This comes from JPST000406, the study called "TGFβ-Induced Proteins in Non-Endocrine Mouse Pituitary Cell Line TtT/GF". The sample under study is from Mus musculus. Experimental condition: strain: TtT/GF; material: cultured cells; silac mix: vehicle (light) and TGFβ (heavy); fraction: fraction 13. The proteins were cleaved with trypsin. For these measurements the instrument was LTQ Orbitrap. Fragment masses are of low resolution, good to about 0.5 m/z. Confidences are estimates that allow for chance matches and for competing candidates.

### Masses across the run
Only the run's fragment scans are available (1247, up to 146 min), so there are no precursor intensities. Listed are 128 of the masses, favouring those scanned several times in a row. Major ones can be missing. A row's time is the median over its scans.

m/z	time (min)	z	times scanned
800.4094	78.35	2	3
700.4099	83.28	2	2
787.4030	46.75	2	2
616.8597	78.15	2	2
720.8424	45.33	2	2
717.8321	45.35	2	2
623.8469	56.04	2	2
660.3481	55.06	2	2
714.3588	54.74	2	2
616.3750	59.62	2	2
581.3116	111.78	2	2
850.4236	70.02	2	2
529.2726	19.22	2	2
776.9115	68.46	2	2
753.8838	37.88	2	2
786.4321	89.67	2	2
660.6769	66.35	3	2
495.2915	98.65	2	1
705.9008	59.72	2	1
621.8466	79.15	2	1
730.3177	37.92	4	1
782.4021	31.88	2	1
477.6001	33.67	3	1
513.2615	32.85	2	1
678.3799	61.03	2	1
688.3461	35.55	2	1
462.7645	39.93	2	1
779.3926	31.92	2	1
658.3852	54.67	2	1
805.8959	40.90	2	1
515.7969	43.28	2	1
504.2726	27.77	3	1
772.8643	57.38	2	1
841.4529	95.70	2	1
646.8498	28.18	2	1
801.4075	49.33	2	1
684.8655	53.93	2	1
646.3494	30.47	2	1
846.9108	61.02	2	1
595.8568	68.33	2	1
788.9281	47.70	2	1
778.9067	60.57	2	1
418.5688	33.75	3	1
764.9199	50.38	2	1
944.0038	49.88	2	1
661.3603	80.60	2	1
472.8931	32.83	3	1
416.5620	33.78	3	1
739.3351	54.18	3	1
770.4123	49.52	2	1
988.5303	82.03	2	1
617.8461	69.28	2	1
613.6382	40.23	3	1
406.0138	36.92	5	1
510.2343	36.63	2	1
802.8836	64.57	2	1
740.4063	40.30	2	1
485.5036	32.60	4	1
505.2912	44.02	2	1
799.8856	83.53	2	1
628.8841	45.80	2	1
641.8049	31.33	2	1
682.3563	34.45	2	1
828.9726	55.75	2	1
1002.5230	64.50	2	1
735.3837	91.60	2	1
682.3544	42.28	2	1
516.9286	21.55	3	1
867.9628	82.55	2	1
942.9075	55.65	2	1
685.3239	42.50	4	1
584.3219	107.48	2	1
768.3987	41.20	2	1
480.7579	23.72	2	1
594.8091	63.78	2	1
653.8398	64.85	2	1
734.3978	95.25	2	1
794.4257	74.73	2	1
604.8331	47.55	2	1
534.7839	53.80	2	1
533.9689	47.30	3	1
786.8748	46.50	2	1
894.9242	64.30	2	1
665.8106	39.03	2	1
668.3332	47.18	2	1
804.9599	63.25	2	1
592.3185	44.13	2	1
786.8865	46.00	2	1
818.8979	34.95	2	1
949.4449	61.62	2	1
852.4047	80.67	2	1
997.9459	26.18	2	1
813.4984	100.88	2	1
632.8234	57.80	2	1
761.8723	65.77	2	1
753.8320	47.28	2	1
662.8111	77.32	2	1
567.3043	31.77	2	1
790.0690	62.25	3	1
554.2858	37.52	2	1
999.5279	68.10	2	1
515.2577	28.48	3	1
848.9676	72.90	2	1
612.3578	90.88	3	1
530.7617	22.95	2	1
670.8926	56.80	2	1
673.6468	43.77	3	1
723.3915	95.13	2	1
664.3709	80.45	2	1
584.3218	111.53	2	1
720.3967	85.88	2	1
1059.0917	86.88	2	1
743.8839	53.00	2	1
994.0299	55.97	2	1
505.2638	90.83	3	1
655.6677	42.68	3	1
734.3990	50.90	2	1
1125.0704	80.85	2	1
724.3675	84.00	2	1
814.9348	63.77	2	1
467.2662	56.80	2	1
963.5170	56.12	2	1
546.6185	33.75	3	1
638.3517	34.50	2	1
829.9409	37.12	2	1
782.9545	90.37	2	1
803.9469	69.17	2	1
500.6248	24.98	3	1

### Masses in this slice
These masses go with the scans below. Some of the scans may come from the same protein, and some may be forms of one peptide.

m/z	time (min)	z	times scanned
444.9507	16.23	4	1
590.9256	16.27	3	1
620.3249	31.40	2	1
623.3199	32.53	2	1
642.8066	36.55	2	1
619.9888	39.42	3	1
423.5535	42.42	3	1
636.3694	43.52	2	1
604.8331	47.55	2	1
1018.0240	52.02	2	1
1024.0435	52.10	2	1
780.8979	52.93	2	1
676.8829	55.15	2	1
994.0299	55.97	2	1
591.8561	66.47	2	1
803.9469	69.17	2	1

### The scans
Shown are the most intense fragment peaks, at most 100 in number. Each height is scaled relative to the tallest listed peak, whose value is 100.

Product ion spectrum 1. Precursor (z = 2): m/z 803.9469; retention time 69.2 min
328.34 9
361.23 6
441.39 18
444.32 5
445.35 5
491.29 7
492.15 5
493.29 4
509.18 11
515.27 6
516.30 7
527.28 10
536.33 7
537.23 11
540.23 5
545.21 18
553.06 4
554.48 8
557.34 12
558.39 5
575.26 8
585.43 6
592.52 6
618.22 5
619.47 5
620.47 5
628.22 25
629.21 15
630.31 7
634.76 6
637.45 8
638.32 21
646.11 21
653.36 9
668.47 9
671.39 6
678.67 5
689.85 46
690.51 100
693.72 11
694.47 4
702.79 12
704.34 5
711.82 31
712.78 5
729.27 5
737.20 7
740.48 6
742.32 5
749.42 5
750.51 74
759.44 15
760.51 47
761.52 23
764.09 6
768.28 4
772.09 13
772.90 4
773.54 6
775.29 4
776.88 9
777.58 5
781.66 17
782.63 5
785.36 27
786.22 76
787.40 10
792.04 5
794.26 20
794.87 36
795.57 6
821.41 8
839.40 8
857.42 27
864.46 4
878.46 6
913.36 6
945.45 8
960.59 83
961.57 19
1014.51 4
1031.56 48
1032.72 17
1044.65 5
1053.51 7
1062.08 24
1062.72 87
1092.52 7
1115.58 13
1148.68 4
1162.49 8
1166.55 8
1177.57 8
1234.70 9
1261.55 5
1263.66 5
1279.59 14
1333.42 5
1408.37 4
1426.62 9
Ion assignments: no assignments
Top hit: unknown

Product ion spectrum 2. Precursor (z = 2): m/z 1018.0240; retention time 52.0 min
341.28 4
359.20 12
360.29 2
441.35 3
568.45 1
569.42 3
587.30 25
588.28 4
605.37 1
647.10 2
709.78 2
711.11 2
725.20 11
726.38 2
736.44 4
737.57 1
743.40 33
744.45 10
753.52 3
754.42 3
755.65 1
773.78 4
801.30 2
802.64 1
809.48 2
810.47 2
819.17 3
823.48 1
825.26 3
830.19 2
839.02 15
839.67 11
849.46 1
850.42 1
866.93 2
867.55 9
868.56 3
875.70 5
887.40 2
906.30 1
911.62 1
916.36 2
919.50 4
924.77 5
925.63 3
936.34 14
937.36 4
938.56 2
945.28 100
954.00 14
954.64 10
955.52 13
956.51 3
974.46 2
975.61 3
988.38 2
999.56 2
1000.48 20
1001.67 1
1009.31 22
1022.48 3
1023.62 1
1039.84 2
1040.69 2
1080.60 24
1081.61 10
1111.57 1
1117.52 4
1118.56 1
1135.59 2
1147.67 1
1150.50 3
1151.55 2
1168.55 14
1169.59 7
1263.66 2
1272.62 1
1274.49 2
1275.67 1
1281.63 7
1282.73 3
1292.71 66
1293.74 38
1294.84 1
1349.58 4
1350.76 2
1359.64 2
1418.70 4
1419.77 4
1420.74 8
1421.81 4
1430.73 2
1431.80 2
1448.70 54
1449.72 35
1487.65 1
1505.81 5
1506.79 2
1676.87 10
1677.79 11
Ion assignments:
  359.20 y3
  587.30 y5
  743.40 y7
  955.52 y9
  1168.55 y11
  1281.63 y12
  1418.70 y13
  709.78 y13^2
  1505.81 y14
  753.52 y14^2
  875.70 y16^2
  974.46 y18^2
  754.42 b7
  867.55 b8
  1080.60 b10
  1292.71 b12
  1349.58 b13
  1448.70 b14
  725.20 b14^2
  1676.87 b16
  839.02 b16^2
  945.28 b18^2
  341.28 y3-H2O
  569.42 y5-H2O
  1150.50 y11-H2O
  736.44 b7-H2O
  1420.74 a14
  1009.31 p-H2O^2
  360.29 y3 iso1
  588.28 y5 iso1
  737.57 b7-H2O iso1
  744.45 y7 iso1
  868.56 b8 iso1
  956.51 y9 iso1
  1081.61 b10 iso1
  1169.59 y11 iso1
  1282.73 y12 iso1
  1293.74 b12 iso1
  1350.76 b13 iso1
  1419.77 y13 iso1
  1449.72 b14 iso1
  1506.79 y14 iso1
  1677.79 b16 iso1
Top hit: SVVLMSHLGRPDGVPMPDK
Confidence: secure
Source protein: Phosphoglycerate kinase 1 (Pgk1, P09411)

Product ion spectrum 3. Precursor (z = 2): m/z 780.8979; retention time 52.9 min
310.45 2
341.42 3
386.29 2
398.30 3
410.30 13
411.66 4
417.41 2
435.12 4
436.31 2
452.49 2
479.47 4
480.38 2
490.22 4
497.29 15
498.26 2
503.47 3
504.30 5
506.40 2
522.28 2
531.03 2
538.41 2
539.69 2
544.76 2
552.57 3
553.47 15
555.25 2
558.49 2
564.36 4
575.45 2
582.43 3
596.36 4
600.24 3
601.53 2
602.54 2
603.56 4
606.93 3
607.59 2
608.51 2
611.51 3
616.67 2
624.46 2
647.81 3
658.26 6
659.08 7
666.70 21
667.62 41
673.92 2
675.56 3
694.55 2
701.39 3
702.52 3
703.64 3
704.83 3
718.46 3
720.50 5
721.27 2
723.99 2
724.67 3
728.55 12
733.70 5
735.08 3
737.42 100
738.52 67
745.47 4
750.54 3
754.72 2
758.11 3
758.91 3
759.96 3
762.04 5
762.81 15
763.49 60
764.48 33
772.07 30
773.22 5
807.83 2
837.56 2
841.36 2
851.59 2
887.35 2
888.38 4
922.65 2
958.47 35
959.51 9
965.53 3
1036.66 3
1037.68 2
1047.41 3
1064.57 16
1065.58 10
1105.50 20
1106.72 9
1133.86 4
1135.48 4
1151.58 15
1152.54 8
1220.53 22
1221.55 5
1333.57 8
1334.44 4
Ion assignments:
  410.30 y3
  497.29 y4
  596.36 y5
  958.47 y8
  1105.50 y9
  553.47 y9^2
  1220.53 y10
  1333.57 y11
  667.62 y11^2
  965.53 b8
  1064.57 b9
  1151.58 b10
  772.07 p-H2O^2
  498.26 y4 iso1
  959.51 y8 iso1
  1065.58 b9 iso1
  1152.54 b10 iso1
  1221.55 y10 iso1
  1334.44 y11 iso1
Top hit: NILDFPQHVSPC[Carbamidomethyl]K[Label:13C(6)]
Confidence: secure
Source protein: Thimet oligopeptidase (Thop1, Q8C1A5)

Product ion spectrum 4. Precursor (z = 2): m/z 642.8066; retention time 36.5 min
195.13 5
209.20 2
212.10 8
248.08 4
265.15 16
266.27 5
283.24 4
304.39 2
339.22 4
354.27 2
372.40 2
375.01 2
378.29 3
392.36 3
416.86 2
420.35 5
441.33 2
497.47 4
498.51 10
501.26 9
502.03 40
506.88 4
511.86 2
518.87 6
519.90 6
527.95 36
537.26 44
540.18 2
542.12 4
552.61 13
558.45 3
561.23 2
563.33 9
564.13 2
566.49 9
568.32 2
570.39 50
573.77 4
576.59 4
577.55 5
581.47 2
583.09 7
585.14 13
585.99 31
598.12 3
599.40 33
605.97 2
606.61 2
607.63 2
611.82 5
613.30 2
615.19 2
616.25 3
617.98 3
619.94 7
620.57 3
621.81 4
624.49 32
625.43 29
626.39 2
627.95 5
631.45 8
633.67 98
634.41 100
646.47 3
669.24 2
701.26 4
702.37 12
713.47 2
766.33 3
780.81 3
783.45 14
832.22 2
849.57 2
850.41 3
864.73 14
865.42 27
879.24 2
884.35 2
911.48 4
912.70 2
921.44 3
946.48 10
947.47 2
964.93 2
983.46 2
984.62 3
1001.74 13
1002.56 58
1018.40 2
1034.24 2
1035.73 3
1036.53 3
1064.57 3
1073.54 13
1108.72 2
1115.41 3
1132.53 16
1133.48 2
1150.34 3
Ion assignments:
  339.22 y2
  631.45 y4
  702.37 y5
  865.42 y6
  1002.56 y7
  502.03 y7^2
  1073.54 y8
  537.26 y8^2
  585.99 y9^2
  212.10 b2
  283.24 b3
  420.35 b4
  783.45 b7
  946.48 b8
  1132.53 b9
  195.13 b2-NH3
  265.15 b3-H2O
  766.33 b7-NH3
  1115.41 b9-NH3
  633.67 p-H2O^2
  947.47 b8 iso1
  1133.48 b9 iso1
Top hit: NPAHYAEYWK[Label:13C(6)]
Confidence: secure
Source protein: Enoyl-CoA delta isomerase 1, mitochondrial (Eci1, P42125)

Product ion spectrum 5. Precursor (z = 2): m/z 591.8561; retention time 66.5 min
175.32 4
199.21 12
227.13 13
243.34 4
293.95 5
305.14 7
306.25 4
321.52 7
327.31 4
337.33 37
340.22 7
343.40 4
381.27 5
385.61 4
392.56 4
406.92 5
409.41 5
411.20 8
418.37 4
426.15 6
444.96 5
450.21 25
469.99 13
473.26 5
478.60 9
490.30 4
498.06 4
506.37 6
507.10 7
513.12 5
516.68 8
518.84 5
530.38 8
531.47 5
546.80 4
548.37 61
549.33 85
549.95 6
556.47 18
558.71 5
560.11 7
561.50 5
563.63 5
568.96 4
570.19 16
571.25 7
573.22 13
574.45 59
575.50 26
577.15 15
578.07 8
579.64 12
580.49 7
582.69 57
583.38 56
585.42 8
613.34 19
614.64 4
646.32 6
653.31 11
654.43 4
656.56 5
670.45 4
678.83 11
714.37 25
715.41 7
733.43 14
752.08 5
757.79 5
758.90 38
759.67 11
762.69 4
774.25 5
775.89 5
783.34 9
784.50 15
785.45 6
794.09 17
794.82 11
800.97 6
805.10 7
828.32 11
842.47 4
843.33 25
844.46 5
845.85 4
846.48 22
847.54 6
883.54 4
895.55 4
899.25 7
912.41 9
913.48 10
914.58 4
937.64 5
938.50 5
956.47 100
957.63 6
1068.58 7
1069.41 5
Ion assignments:
  337.33 y3
  450.21 y4
  613.34 y5
  714.37 y6
  843.33 y7
  956.47 y8
  227.13 b2
  340.22 b3
  570.19 b5
  733.43 b6
  846.48 b7
  938.50 y8-H2O
  199.21 a2
  582.69 p-H2O^2
  571.25 b5 iso1
  844.46 y7 iso1
  847.54 b7 iso1
  957.63 y8 iso1
Top hit: LLLETYLPSK[Label:13C(6)]
Confidence: secure
Source protein: Nucleolar protein 56 (Nop56, Q9D6Z1)

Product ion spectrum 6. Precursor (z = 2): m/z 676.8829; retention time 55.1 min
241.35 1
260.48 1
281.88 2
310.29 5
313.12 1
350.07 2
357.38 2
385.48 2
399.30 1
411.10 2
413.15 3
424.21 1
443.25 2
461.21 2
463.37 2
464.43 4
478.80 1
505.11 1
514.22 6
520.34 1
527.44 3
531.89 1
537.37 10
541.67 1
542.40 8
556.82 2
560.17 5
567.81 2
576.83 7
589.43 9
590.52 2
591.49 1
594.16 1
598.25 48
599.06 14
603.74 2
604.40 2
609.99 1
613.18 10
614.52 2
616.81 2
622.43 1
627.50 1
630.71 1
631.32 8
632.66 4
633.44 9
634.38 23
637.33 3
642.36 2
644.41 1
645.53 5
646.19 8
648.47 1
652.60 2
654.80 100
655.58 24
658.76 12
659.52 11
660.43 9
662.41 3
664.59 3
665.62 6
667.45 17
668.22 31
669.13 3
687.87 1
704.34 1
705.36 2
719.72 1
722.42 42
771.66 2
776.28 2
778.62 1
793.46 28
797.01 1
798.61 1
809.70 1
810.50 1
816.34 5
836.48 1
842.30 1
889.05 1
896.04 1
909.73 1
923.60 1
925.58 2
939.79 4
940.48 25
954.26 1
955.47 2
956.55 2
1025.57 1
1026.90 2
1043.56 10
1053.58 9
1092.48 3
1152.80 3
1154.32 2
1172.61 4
Ion assignments:
  310.29 y2
  537.37 y4
  722.42 y6
  793.46 y7
  940.48 y8
  1053.58 y9
  527.44 y9^2
  1152.80 y10
  576.83 y10^2
  413.15 b4
  631.32 b6
  816.34 b8
  1043.56 b10
  1172.61 b11
  542.40 b5-H2O
  668.22 p-H2O^2
Top hit: VTVLFAGQNIER[Label:13C(6)]
Confidence: secure
Source protein: Filamin-C (Flnc, Q8VHX6)

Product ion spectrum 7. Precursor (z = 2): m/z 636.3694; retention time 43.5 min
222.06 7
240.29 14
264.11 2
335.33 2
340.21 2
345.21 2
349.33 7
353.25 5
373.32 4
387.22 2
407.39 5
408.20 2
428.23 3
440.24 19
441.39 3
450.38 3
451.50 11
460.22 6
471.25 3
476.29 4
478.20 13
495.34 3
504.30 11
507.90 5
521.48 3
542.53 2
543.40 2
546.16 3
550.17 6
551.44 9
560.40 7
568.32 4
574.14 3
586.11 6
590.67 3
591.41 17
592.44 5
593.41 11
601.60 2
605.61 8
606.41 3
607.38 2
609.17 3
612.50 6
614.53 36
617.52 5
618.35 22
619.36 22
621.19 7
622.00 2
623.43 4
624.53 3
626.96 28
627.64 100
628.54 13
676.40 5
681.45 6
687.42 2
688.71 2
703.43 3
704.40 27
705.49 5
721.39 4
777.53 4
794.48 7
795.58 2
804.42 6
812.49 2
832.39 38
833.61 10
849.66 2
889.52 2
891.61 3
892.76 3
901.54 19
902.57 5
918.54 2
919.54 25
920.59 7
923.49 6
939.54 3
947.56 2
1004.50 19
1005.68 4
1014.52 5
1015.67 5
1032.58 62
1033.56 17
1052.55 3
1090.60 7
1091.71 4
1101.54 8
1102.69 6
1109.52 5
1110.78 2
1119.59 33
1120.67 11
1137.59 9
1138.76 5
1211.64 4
Ion assignments:
  240.29 y2
  353.25 y3
  440.24 y4
  568.32 y5
  681.45 y6
  794.48 y7
  923.49 y8
  1052.55 y9
  1109.52 y10
  349.33 b3
  478.20 b4
  591.41 b5
  704.40 b6
  832.39 b7
  919.54 b8
  1032.58 b9
  1119.59 b10
  777.53 y7-NH3
  460.22 b4-H2O
  687.42 b6-NH3
  901.54 b8-H2O
  1014.52 b9-H2O
  1101.54 b10-H2O
  551.44 b10-H2O^2 or y5-NH3
  627.64 p-H2O^2
  441.39 y4 iso1
  592.44 b5 iso1
  705.49 b6 iso1
  795.58 y7 iso1
  902.57 b8-H2O iso1
  920.59 b8 iso1
  1033.56 b9 iso1
  1102.69 b10-H2O iso1
  1120.67 b10 iso1
Top hit: R[Label:13C(6)]GEELLQSLSK[Label:13C(6)]
Confidence: secure
Source protein: Stalled ribosome sensor GCN1 (Gcn1, E9PVA8)

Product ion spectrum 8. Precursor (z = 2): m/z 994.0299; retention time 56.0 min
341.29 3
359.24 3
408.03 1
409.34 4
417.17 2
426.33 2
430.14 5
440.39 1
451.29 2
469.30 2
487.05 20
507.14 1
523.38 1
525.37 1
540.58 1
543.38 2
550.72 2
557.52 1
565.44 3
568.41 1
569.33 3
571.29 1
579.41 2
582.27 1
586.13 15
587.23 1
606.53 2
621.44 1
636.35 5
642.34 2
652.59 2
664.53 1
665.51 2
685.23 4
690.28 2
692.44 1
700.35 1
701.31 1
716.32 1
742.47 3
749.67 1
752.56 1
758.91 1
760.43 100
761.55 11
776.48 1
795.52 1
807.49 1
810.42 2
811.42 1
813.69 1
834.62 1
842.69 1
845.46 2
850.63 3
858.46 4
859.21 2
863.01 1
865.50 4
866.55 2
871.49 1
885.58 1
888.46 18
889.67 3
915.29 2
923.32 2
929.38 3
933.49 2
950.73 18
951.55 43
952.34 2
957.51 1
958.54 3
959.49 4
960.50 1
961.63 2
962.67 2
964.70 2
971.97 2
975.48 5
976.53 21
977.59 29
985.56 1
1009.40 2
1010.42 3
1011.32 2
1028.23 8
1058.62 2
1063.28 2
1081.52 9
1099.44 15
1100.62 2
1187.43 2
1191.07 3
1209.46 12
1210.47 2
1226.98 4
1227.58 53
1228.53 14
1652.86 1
Ion assignments:
  760.43 y8
  888.46 y9
  959.49 y10
  1058.62 y11
  958.54 y20^2
  430.14 b5
  929.38 b10
  1028.23 b11
  1099.44 b12
  1227.58 b13
  1010.42 b11-H2O
  1081.52 b12-H2O
  1209.46 b13-H2O
  761.55 y8 iso1
  960.50 y10 iso1
  1011.32 b11-H2O iso1
  1100.62 b12 iso1
  1228.53 b13 iso1
Top hit: AASISAVSLEVAQPGPSSGPR[Label:13C(6)]
Confidence: secure
Source protein: a variant or close relative of Basement membrane-specific heparan sulfate proteoglycan core protein (Hspg2, Q05793)

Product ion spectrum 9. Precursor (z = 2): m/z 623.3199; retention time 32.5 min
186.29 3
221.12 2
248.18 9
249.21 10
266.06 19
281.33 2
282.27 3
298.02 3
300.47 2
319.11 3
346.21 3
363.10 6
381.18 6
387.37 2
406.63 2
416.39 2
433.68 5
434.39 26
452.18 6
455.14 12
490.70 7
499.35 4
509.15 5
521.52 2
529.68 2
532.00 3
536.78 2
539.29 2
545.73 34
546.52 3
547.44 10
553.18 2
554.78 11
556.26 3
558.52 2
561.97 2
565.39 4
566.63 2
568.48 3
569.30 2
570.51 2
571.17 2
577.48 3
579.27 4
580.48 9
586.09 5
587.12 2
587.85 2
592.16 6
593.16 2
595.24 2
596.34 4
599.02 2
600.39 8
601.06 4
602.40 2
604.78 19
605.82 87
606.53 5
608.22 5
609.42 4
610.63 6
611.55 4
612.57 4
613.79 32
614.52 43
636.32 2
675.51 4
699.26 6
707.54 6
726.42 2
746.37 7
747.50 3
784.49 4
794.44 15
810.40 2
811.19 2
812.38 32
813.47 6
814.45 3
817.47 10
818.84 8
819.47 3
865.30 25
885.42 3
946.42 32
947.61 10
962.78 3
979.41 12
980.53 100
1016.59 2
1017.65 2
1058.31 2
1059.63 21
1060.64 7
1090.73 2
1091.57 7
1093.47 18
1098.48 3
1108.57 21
Ion assignments:
  434.39 y4
  547.44 y5
  707.54 y6
  794.44 y7
  865.30 y8
  980.53 y9
  1108.57 y10
  554.78 y10^2
  381.18 b3
  452.18 b4
  539.29 b5
  699.26 b6
  812.38 b7
  455.14 b8^2
  1093.47 b10
  416.39 y4-H2O
  1091.57 y10-NH3
  363.10 b3-H2O
  248.18 b2-H2O or y2-H2O
  249.21 b2-NH3 or y2-NH3
  266.06 b2 or y2
  614.52 p-H2O^2
  813.47 b7 iso1
Top hit: HQDASC[Carbamidomethyl]LPALK[Label:13C(6)]
Confidence: secure
Source protein: Presequence protease, mitochondrial (Pitrm1, Q8K411)

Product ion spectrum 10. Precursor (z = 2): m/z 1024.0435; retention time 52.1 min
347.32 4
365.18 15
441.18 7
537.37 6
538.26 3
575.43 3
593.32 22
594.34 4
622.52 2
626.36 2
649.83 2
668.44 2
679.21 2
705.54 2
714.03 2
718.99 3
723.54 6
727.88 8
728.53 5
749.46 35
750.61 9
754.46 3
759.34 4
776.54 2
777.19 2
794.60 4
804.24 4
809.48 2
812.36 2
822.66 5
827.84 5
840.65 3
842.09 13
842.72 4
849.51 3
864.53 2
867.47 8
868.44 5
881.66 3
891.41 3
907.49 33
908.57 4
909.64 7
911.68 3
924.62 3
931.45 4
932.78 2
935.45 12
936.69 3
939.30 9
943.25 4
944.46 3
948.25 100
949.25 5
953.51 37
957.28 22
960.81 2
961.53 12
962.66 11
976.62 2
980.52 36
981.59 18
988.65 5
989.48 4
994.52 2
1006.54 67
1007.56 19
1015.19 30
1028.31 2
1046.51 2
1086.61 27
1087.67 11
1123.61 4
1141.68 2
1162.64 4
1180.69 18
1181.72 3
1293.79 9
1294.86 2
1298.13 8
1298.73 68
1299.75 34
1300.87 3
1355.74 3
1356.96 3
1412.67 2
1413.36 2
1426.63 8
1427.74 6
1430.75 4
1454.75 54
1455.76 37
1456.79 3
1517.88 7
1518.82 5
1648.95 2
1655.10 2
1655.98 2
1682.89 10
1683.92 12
Against scan 2, the neutral mass is about 12.04 Da heavier. The peaks in common include that scan's b7 and b8. Shifted by that mass, divided by the ion's charge: scan 2's y11 to 1180.69, y12 to 1293.79, y13 to 1430.75, y14 to 1517.88, y18^2 to 980.52.
Ion assignments:
  365.18 y3
  593.32 y5
  749.46 y7
  864.53 y8
  961.53 y9
  1123.61 y10
  1180.69 y11
  1293.79 y12
  1430.75 y13
  1517.88 y14
  1648.95 y15
  980.52 y18^2
  754.46 b7
  867.47 b8
  924.62 b9
  1086.61 b10
  1298.73 b12
  1355.74 b13
  1454.75 b14
  727.88 b14^2
  1682.89 b16
  842.09 b16^2
  948.25 b18^2
  1162.64 y11-H2O
  1412.67 y13-H2O
  849.51 b8-H2O
  1015.19 p-H2O^2
  594.34 y5 iso1
  750.61 y7 iso1
  868.44 b8 iso1
  1087.67 b10 iso1
  1181.72 y11 iso1
  1294.86 y12 iso1
  1299.75 b12 iso1
  1455.76 b14 iso1
  1518.82 y14 iso1
  1683.92 b16 iso1
Top hit: SVVLMSHLGR[Label:13C(6)]PDGVPMPDK[Label:13C(6)]
Confidence: secure
Source protein: Phosphoglycerate kinase 1 (Pgk1, P09411)

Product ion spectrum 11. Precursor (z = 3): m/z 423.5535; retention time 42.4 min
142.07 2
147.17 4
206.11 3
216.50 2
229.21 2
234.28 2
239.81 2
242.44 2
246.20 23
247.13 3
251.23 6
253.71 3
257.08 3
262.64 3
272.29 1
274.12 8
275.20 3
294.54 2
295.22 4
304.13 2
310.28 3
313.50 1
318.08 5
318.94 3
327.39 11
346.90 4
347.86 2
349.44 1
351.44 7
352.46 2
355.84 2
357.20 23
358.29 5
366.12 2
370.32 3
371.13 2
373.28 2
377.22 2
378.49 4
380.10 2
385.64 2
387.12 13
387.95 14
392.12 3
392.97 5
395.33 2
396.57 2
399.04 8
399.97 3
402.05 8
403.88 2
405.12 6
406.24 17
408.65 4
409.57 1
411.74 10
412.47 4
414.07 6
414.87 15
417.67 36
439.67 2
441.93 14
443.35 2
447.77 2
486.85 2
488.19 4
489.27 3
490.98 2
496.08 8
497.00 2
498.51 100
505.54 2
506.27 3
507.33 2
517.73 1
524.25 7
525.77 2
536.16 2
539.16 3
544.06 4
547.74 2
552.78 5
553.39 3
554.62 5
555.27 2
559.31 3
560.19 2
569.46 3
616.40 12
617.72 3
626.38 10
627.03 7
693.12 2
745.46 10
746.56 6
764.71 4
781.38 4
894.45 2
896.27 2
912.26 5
Ion assignments:
  147.17 y1
  357.20 y3
  488.19 y4
  559.31 y5
  616.40 y6
  745.46 y7
  441.93 y8^2
  498.51 y9^2
  274.12 b2
  387.12 b3
  524.25 b4
  327.39 b5^2
  781.38 b7
  912.26 b8
  506.27 b4-H2O
  246.20 a2
  417.67 p-H2O^3
  358.29 y3 iso1
  746.56 y7 iso1
Top hit: C[Carbamidomethyl]LIHEGAMPIK
Confidence: secure
Source protein: Basement membrane-specific heparan sulfate proteoglycan core protein (Hspg2, Q05793)

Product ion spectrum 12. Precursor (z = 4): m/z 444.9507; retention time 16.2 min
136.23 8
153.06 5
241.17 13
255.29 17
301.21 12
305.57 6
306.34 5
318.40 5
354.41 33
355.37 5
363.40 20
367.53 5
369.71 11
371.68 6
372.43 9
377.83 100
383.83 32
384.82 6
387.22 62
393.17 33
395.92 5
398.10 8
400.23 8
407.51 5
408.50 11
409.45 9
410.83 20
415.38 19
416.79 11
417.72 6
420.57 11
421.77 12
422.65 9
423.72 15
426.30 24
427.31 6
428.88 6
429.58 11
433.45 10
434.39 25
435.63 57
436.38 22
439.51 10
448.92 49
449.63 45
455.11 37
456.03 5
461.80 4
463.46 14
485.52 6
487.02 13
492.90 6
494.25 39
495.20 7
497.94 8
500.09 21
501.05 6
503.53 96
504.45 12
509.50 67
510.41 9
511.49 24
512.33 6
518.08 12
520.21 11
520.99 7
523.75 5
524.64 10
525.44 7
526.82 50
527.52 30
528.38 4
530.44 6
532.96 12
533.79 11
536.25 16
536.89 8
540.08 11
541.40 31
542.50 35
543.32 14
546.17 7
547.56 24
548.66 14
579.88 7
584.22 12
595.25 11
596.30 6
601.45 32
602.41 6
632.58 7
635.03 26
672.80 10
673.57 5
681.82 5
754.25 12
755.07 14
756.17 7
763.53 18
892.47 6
Ion assignments:
  153.06 y1
  415.38 y3
  530.44 y4
  601.45 y5
  892.47 y8
  526.82 y9^2
  635.03 y11^2
  301.21 b2
  255.29 b4^2
  363.40 b6^2
  520.21 b9^2
  393.17 b10^3
  681.82 b12^2
  455.11 b12^3
  763.53 b13^2
  542.50 b14^3
  434.39 b7-H2O^2
  398.10 y7^2 or y3-NH3
  584.22 y10^2 or y5-NH3
  602.41 y5 iso1
Top hit: HYAHTDC[Carbamidomethyl]PGHADYVK[Label:13C(6)]
Confidence: secure
Source protein: Elongation factor Tu, mitochondrial (Tufm, Q8BFR5)

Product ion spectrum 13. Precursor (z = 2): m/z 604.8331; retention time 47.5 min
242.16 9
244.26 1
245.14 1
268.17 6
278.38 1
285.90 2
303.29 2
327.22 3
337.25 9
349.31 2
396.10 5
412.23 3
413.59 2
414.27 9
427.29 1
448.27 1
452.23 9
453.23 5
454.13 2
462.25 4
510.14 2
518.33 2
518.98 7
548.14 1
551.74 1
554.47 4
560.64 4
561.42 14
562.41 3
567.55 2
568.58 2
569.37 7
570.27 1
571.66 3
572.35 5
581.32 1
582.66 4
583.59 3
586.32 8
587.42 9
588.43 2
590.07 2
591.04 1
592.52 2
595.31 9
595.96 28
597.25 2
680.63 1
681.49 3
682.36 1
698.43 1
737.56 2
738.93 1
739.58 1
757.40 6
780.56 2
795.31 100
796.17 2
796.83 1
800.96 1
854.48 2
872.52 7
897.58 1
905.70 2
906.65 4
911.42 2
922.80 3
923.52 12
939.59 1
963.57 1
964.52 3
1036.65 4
Ion assignments:
  337.25 y3
  452.23 y4
  795.31 y7
  923.52 y8
  462.25 y8^2
  1036.65 y9
  518.98 y9^2
  569.37 y10^2
  414.27 b4
  757.40 b7
  872.52 b8
  268.17 b3-H2O
  595.96 p-H2O^2
  796.17 y7 iso1
Top hit: ATIQPVFDPSK[Label:13C(6)]
Confidence: secure
Source protein: Filamin-C (Flnc, Q8VHX6)

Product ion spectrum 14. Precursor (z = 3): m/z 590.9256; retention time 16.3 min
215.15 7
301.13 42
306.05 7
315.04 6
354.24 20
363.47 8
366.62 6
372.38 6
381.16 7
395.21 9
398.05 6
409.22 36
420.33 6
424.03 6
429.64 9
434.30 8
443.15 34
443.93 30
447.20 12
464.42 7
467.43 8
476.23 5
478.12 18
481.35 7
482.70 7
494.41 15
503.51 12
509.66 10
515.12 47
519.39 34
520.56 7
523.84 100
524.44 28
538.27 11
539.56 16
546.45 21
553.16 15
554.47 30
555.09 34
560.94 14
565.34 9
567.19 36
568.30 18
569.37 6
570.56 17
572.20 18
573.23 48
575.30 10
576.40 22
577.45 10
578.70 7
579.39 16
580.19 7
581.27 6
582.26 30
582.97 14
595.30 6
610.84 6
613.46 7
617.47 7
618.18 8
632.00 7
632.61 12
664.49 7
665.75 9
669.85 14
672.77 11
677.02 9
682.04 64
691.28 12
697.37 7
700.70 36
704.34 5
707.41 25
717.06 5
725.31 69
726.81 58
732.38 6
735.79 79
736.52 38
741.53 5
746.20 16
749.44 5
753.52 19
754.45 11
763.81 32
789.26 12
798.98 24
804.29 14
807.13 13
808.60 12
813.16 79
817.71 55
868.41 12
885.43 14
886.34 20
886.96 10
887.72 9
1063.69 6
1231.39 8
Compared with scan 12, this peptide measures about 6.02 Da lighter. Shared peaks include that scan's b2 and b12^2. Shifted by that mass, divided by the ion's charge: that scan's y3 to 409.22, y5 to 595.30, y8 to 886.34, y9^2 to 523.84, y11^2 to 632.00.
Ion assignments:
  409.22 y3
  595.30 y5
  732.38 y6
  789.26 y7
  395.21 y7^2
  886.34 y8
  523.84 y9^2
  632.00 y11^2
  700.70 y12^2
  735.79 y13^2
  817.71 y14^2
  301.13 b2
  725.31 b6
  885.43 b7
  443.15 b7^2
  682.04 b12^2
  813.16 b14^2
  868.41 y8-H2O
  434.30 b7-H2O^2
  482.70 b8-H2O^2
  672.77 b12-H2O^2
  582.26 a5
  354.24 b3-H2O or b6-H2O^2
Top hit: HYAHTDC[Carbamidomethyl]PGHADYVK
Confidence: secure
Source protein: Elongation factor Tu, mitochondrial (Tufm, Q8BFR5)

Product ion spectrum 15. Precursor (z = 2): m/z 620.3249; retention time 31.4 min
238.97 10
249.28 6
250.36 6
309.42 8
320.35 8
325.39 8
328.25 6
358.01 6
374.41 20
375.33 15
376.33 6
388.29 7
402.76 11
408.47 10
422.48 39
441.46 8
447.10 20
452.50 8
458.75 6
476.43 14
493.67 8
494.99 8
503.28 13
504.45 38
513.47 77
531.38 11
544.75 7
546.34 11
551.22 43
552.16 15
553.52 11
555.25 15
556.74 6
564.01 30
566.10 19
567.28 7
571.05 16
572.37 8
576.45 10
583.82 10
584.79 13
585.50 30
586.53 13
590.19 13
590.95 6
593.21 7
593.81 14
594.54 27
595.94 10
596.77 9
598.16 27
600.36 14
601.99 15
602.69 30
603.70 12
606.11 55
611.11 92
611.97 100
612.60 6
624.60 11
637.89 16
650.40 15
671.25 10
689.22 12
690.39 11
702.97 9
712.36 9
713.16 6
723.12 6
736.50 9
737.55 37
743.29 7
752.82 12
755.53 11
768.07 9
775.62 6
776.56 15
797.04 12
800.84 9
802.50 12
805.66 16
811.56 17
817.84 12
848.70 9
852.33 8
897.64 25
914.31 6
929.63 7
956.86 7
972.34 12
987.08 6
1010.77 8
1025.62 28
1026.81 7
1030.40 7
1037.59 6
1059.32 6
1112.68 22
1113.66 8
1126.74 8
Ion assignments:
  309.42 y2
  422.48 y3
  551.22 y4
  650.40 y5
  737.55 y6
  897.64 y7
  1025.62 y8
  513.47 y8^2
  1126.74 y9
  564.01 y9^2
  503.28 b4
  590.19 b5
  325.39 b3-H2O
  572.37 b5-H2O
  611.11 p-H2O^2
  552.16 y4 iso1
  1026.81 y8 iso1
Top hit: ITQC[Carbamidomethyl]SVEIQR[Label:13C(6)]
Confidence: secure
Source protein: Syntaxin-7 (Stx7, O70439)

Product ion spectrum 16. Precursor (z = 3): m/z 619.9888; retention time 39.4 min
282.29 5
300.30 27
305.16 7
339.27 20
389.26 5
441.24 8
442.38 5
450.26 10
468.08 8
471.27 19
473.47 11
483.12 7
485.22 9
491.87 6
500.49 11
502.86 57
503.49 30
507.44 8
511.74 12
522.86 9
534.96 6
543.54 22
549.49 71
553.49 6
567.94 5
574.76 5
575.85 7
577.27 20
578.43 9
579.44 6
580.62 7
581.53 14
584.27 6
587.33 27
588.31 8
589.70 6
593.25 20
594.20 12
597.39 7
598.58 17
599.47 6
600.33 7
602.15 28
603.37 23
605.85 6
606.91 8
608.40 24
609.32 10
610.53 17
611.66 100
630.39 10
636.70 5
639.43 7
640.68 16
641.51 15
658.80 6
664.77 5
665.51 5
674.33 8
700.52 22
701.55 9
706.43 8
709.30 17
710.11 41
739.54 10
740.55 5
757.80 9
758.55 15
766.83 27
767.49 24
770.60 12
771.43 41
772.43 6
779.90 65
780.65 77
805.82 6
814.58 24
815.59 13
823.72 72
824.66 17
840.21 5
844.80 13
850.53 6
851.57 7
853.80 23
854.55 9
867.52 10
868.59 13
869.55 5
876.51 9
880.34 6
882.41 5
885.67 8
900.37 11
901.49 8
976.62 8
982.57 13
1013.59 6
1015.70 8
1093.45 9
Ion assignments:
  300.30 y2
  630.39 y5
  767.49 y6
  868.59 y7
  982.57 y8
  491.87 y8^2
  577.27 y10^2
  709.30 y13^2
  766.83 y14^2
  823.72 y15^2
  549.49 y15^3
  587.33 y16^3
  441.24 b4
  706.43 b7
  876.51 b9
  779.90 b15^2
  853.80 b16^2
  282.29 y2-H2O
  850.53 y7-H2O
  543.54 y4 or y15-H2O^3
  869.55 y7 iso1
Top hit: VLLDHGAGINTHSNEFK[Label:13C(6)]
Confidence: secure
Source protein: Ankyrin repeat and KH domain containing 1 (Ankhd1, E9PUR0)

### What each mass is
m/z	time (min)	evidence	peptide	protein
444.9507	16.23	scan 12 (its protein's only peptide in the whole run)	HYAHTDC[Carbamidomethyl]PGHADYVK[Label:13C(6)]	Tufm (rests on one peptide)
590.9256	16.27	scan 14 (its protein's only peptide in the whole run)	HYAHTDC[Carbamidomethyl]PGHADYVK	Tufm (rests on one peptide)
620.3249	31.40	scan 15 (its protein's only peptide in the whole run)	ITQC[Carbamidomethyl]SVEIQR[Label:13C(6)]	Stx7 (rests on one peptide)
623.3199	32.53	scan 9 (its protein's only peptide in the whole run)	HQDASC[Carbamidomethyl]LPALK[Label:13C(6)]	Pitrm1 (rests on one peptide)
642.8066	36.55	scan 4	NPAHYAEYWK[Label:13C(6)]	Eci1
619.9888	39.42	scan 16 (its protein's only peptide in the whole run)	VLLDHGAGINTHSNEFK[Label:13C(6)]	Ankhd1 (rests on one peptide)
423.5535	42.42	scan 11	C[Carbamidomethyl]LIHEGAMPIK	Hspg2
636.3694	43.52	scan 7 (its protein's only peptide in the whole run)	R[Label:13C(6)]GEELLQSLSK[Label:13C(6)]	Gcn1 (rests on one peptide)
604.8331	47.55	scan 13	ATIQPVFDPSK[Label:13C(6)]	Flnc
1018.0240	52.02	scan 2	SVVLMSHLGRPDGVPMPDK	Pgk1
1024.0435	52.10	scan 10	SVVLMSHLGR[Label:13C(6)]PDGVPMPDK[Label:13C(6)]	Pgk1
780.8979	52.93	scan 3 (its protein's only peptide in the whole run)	NILDFPQHVSPC[Carbamidomethyl]K[Label:13C(6)]	Thop1 (rests on one peptide)
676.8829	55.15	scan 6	VTVLFAGQNIER[Label:13C(6)]	Flnc
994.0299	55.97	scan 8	AASISAVSLEVAQPGPSSGPR[Label:13C(6)]	a variant or close relative of Hspg2
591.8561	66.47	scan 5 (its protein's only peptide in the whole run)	LLLETYLPSK[Label:13C(6)]	Nop56 (rests on one peptide)
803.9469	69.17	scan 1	unknown	-

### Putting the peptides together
- Scans 6 and 13: 2 peptides of Filamin-C (Flnc, Q8VHX6). These scans cover residues 351-362 and 1148-1158 of its 2726 residues.
- Scans 8 and 11: 2 peptides of Basement membrane-specific heparan sulfate proteoglycan core protein (Hspg2, Q05793) or of its close relatives.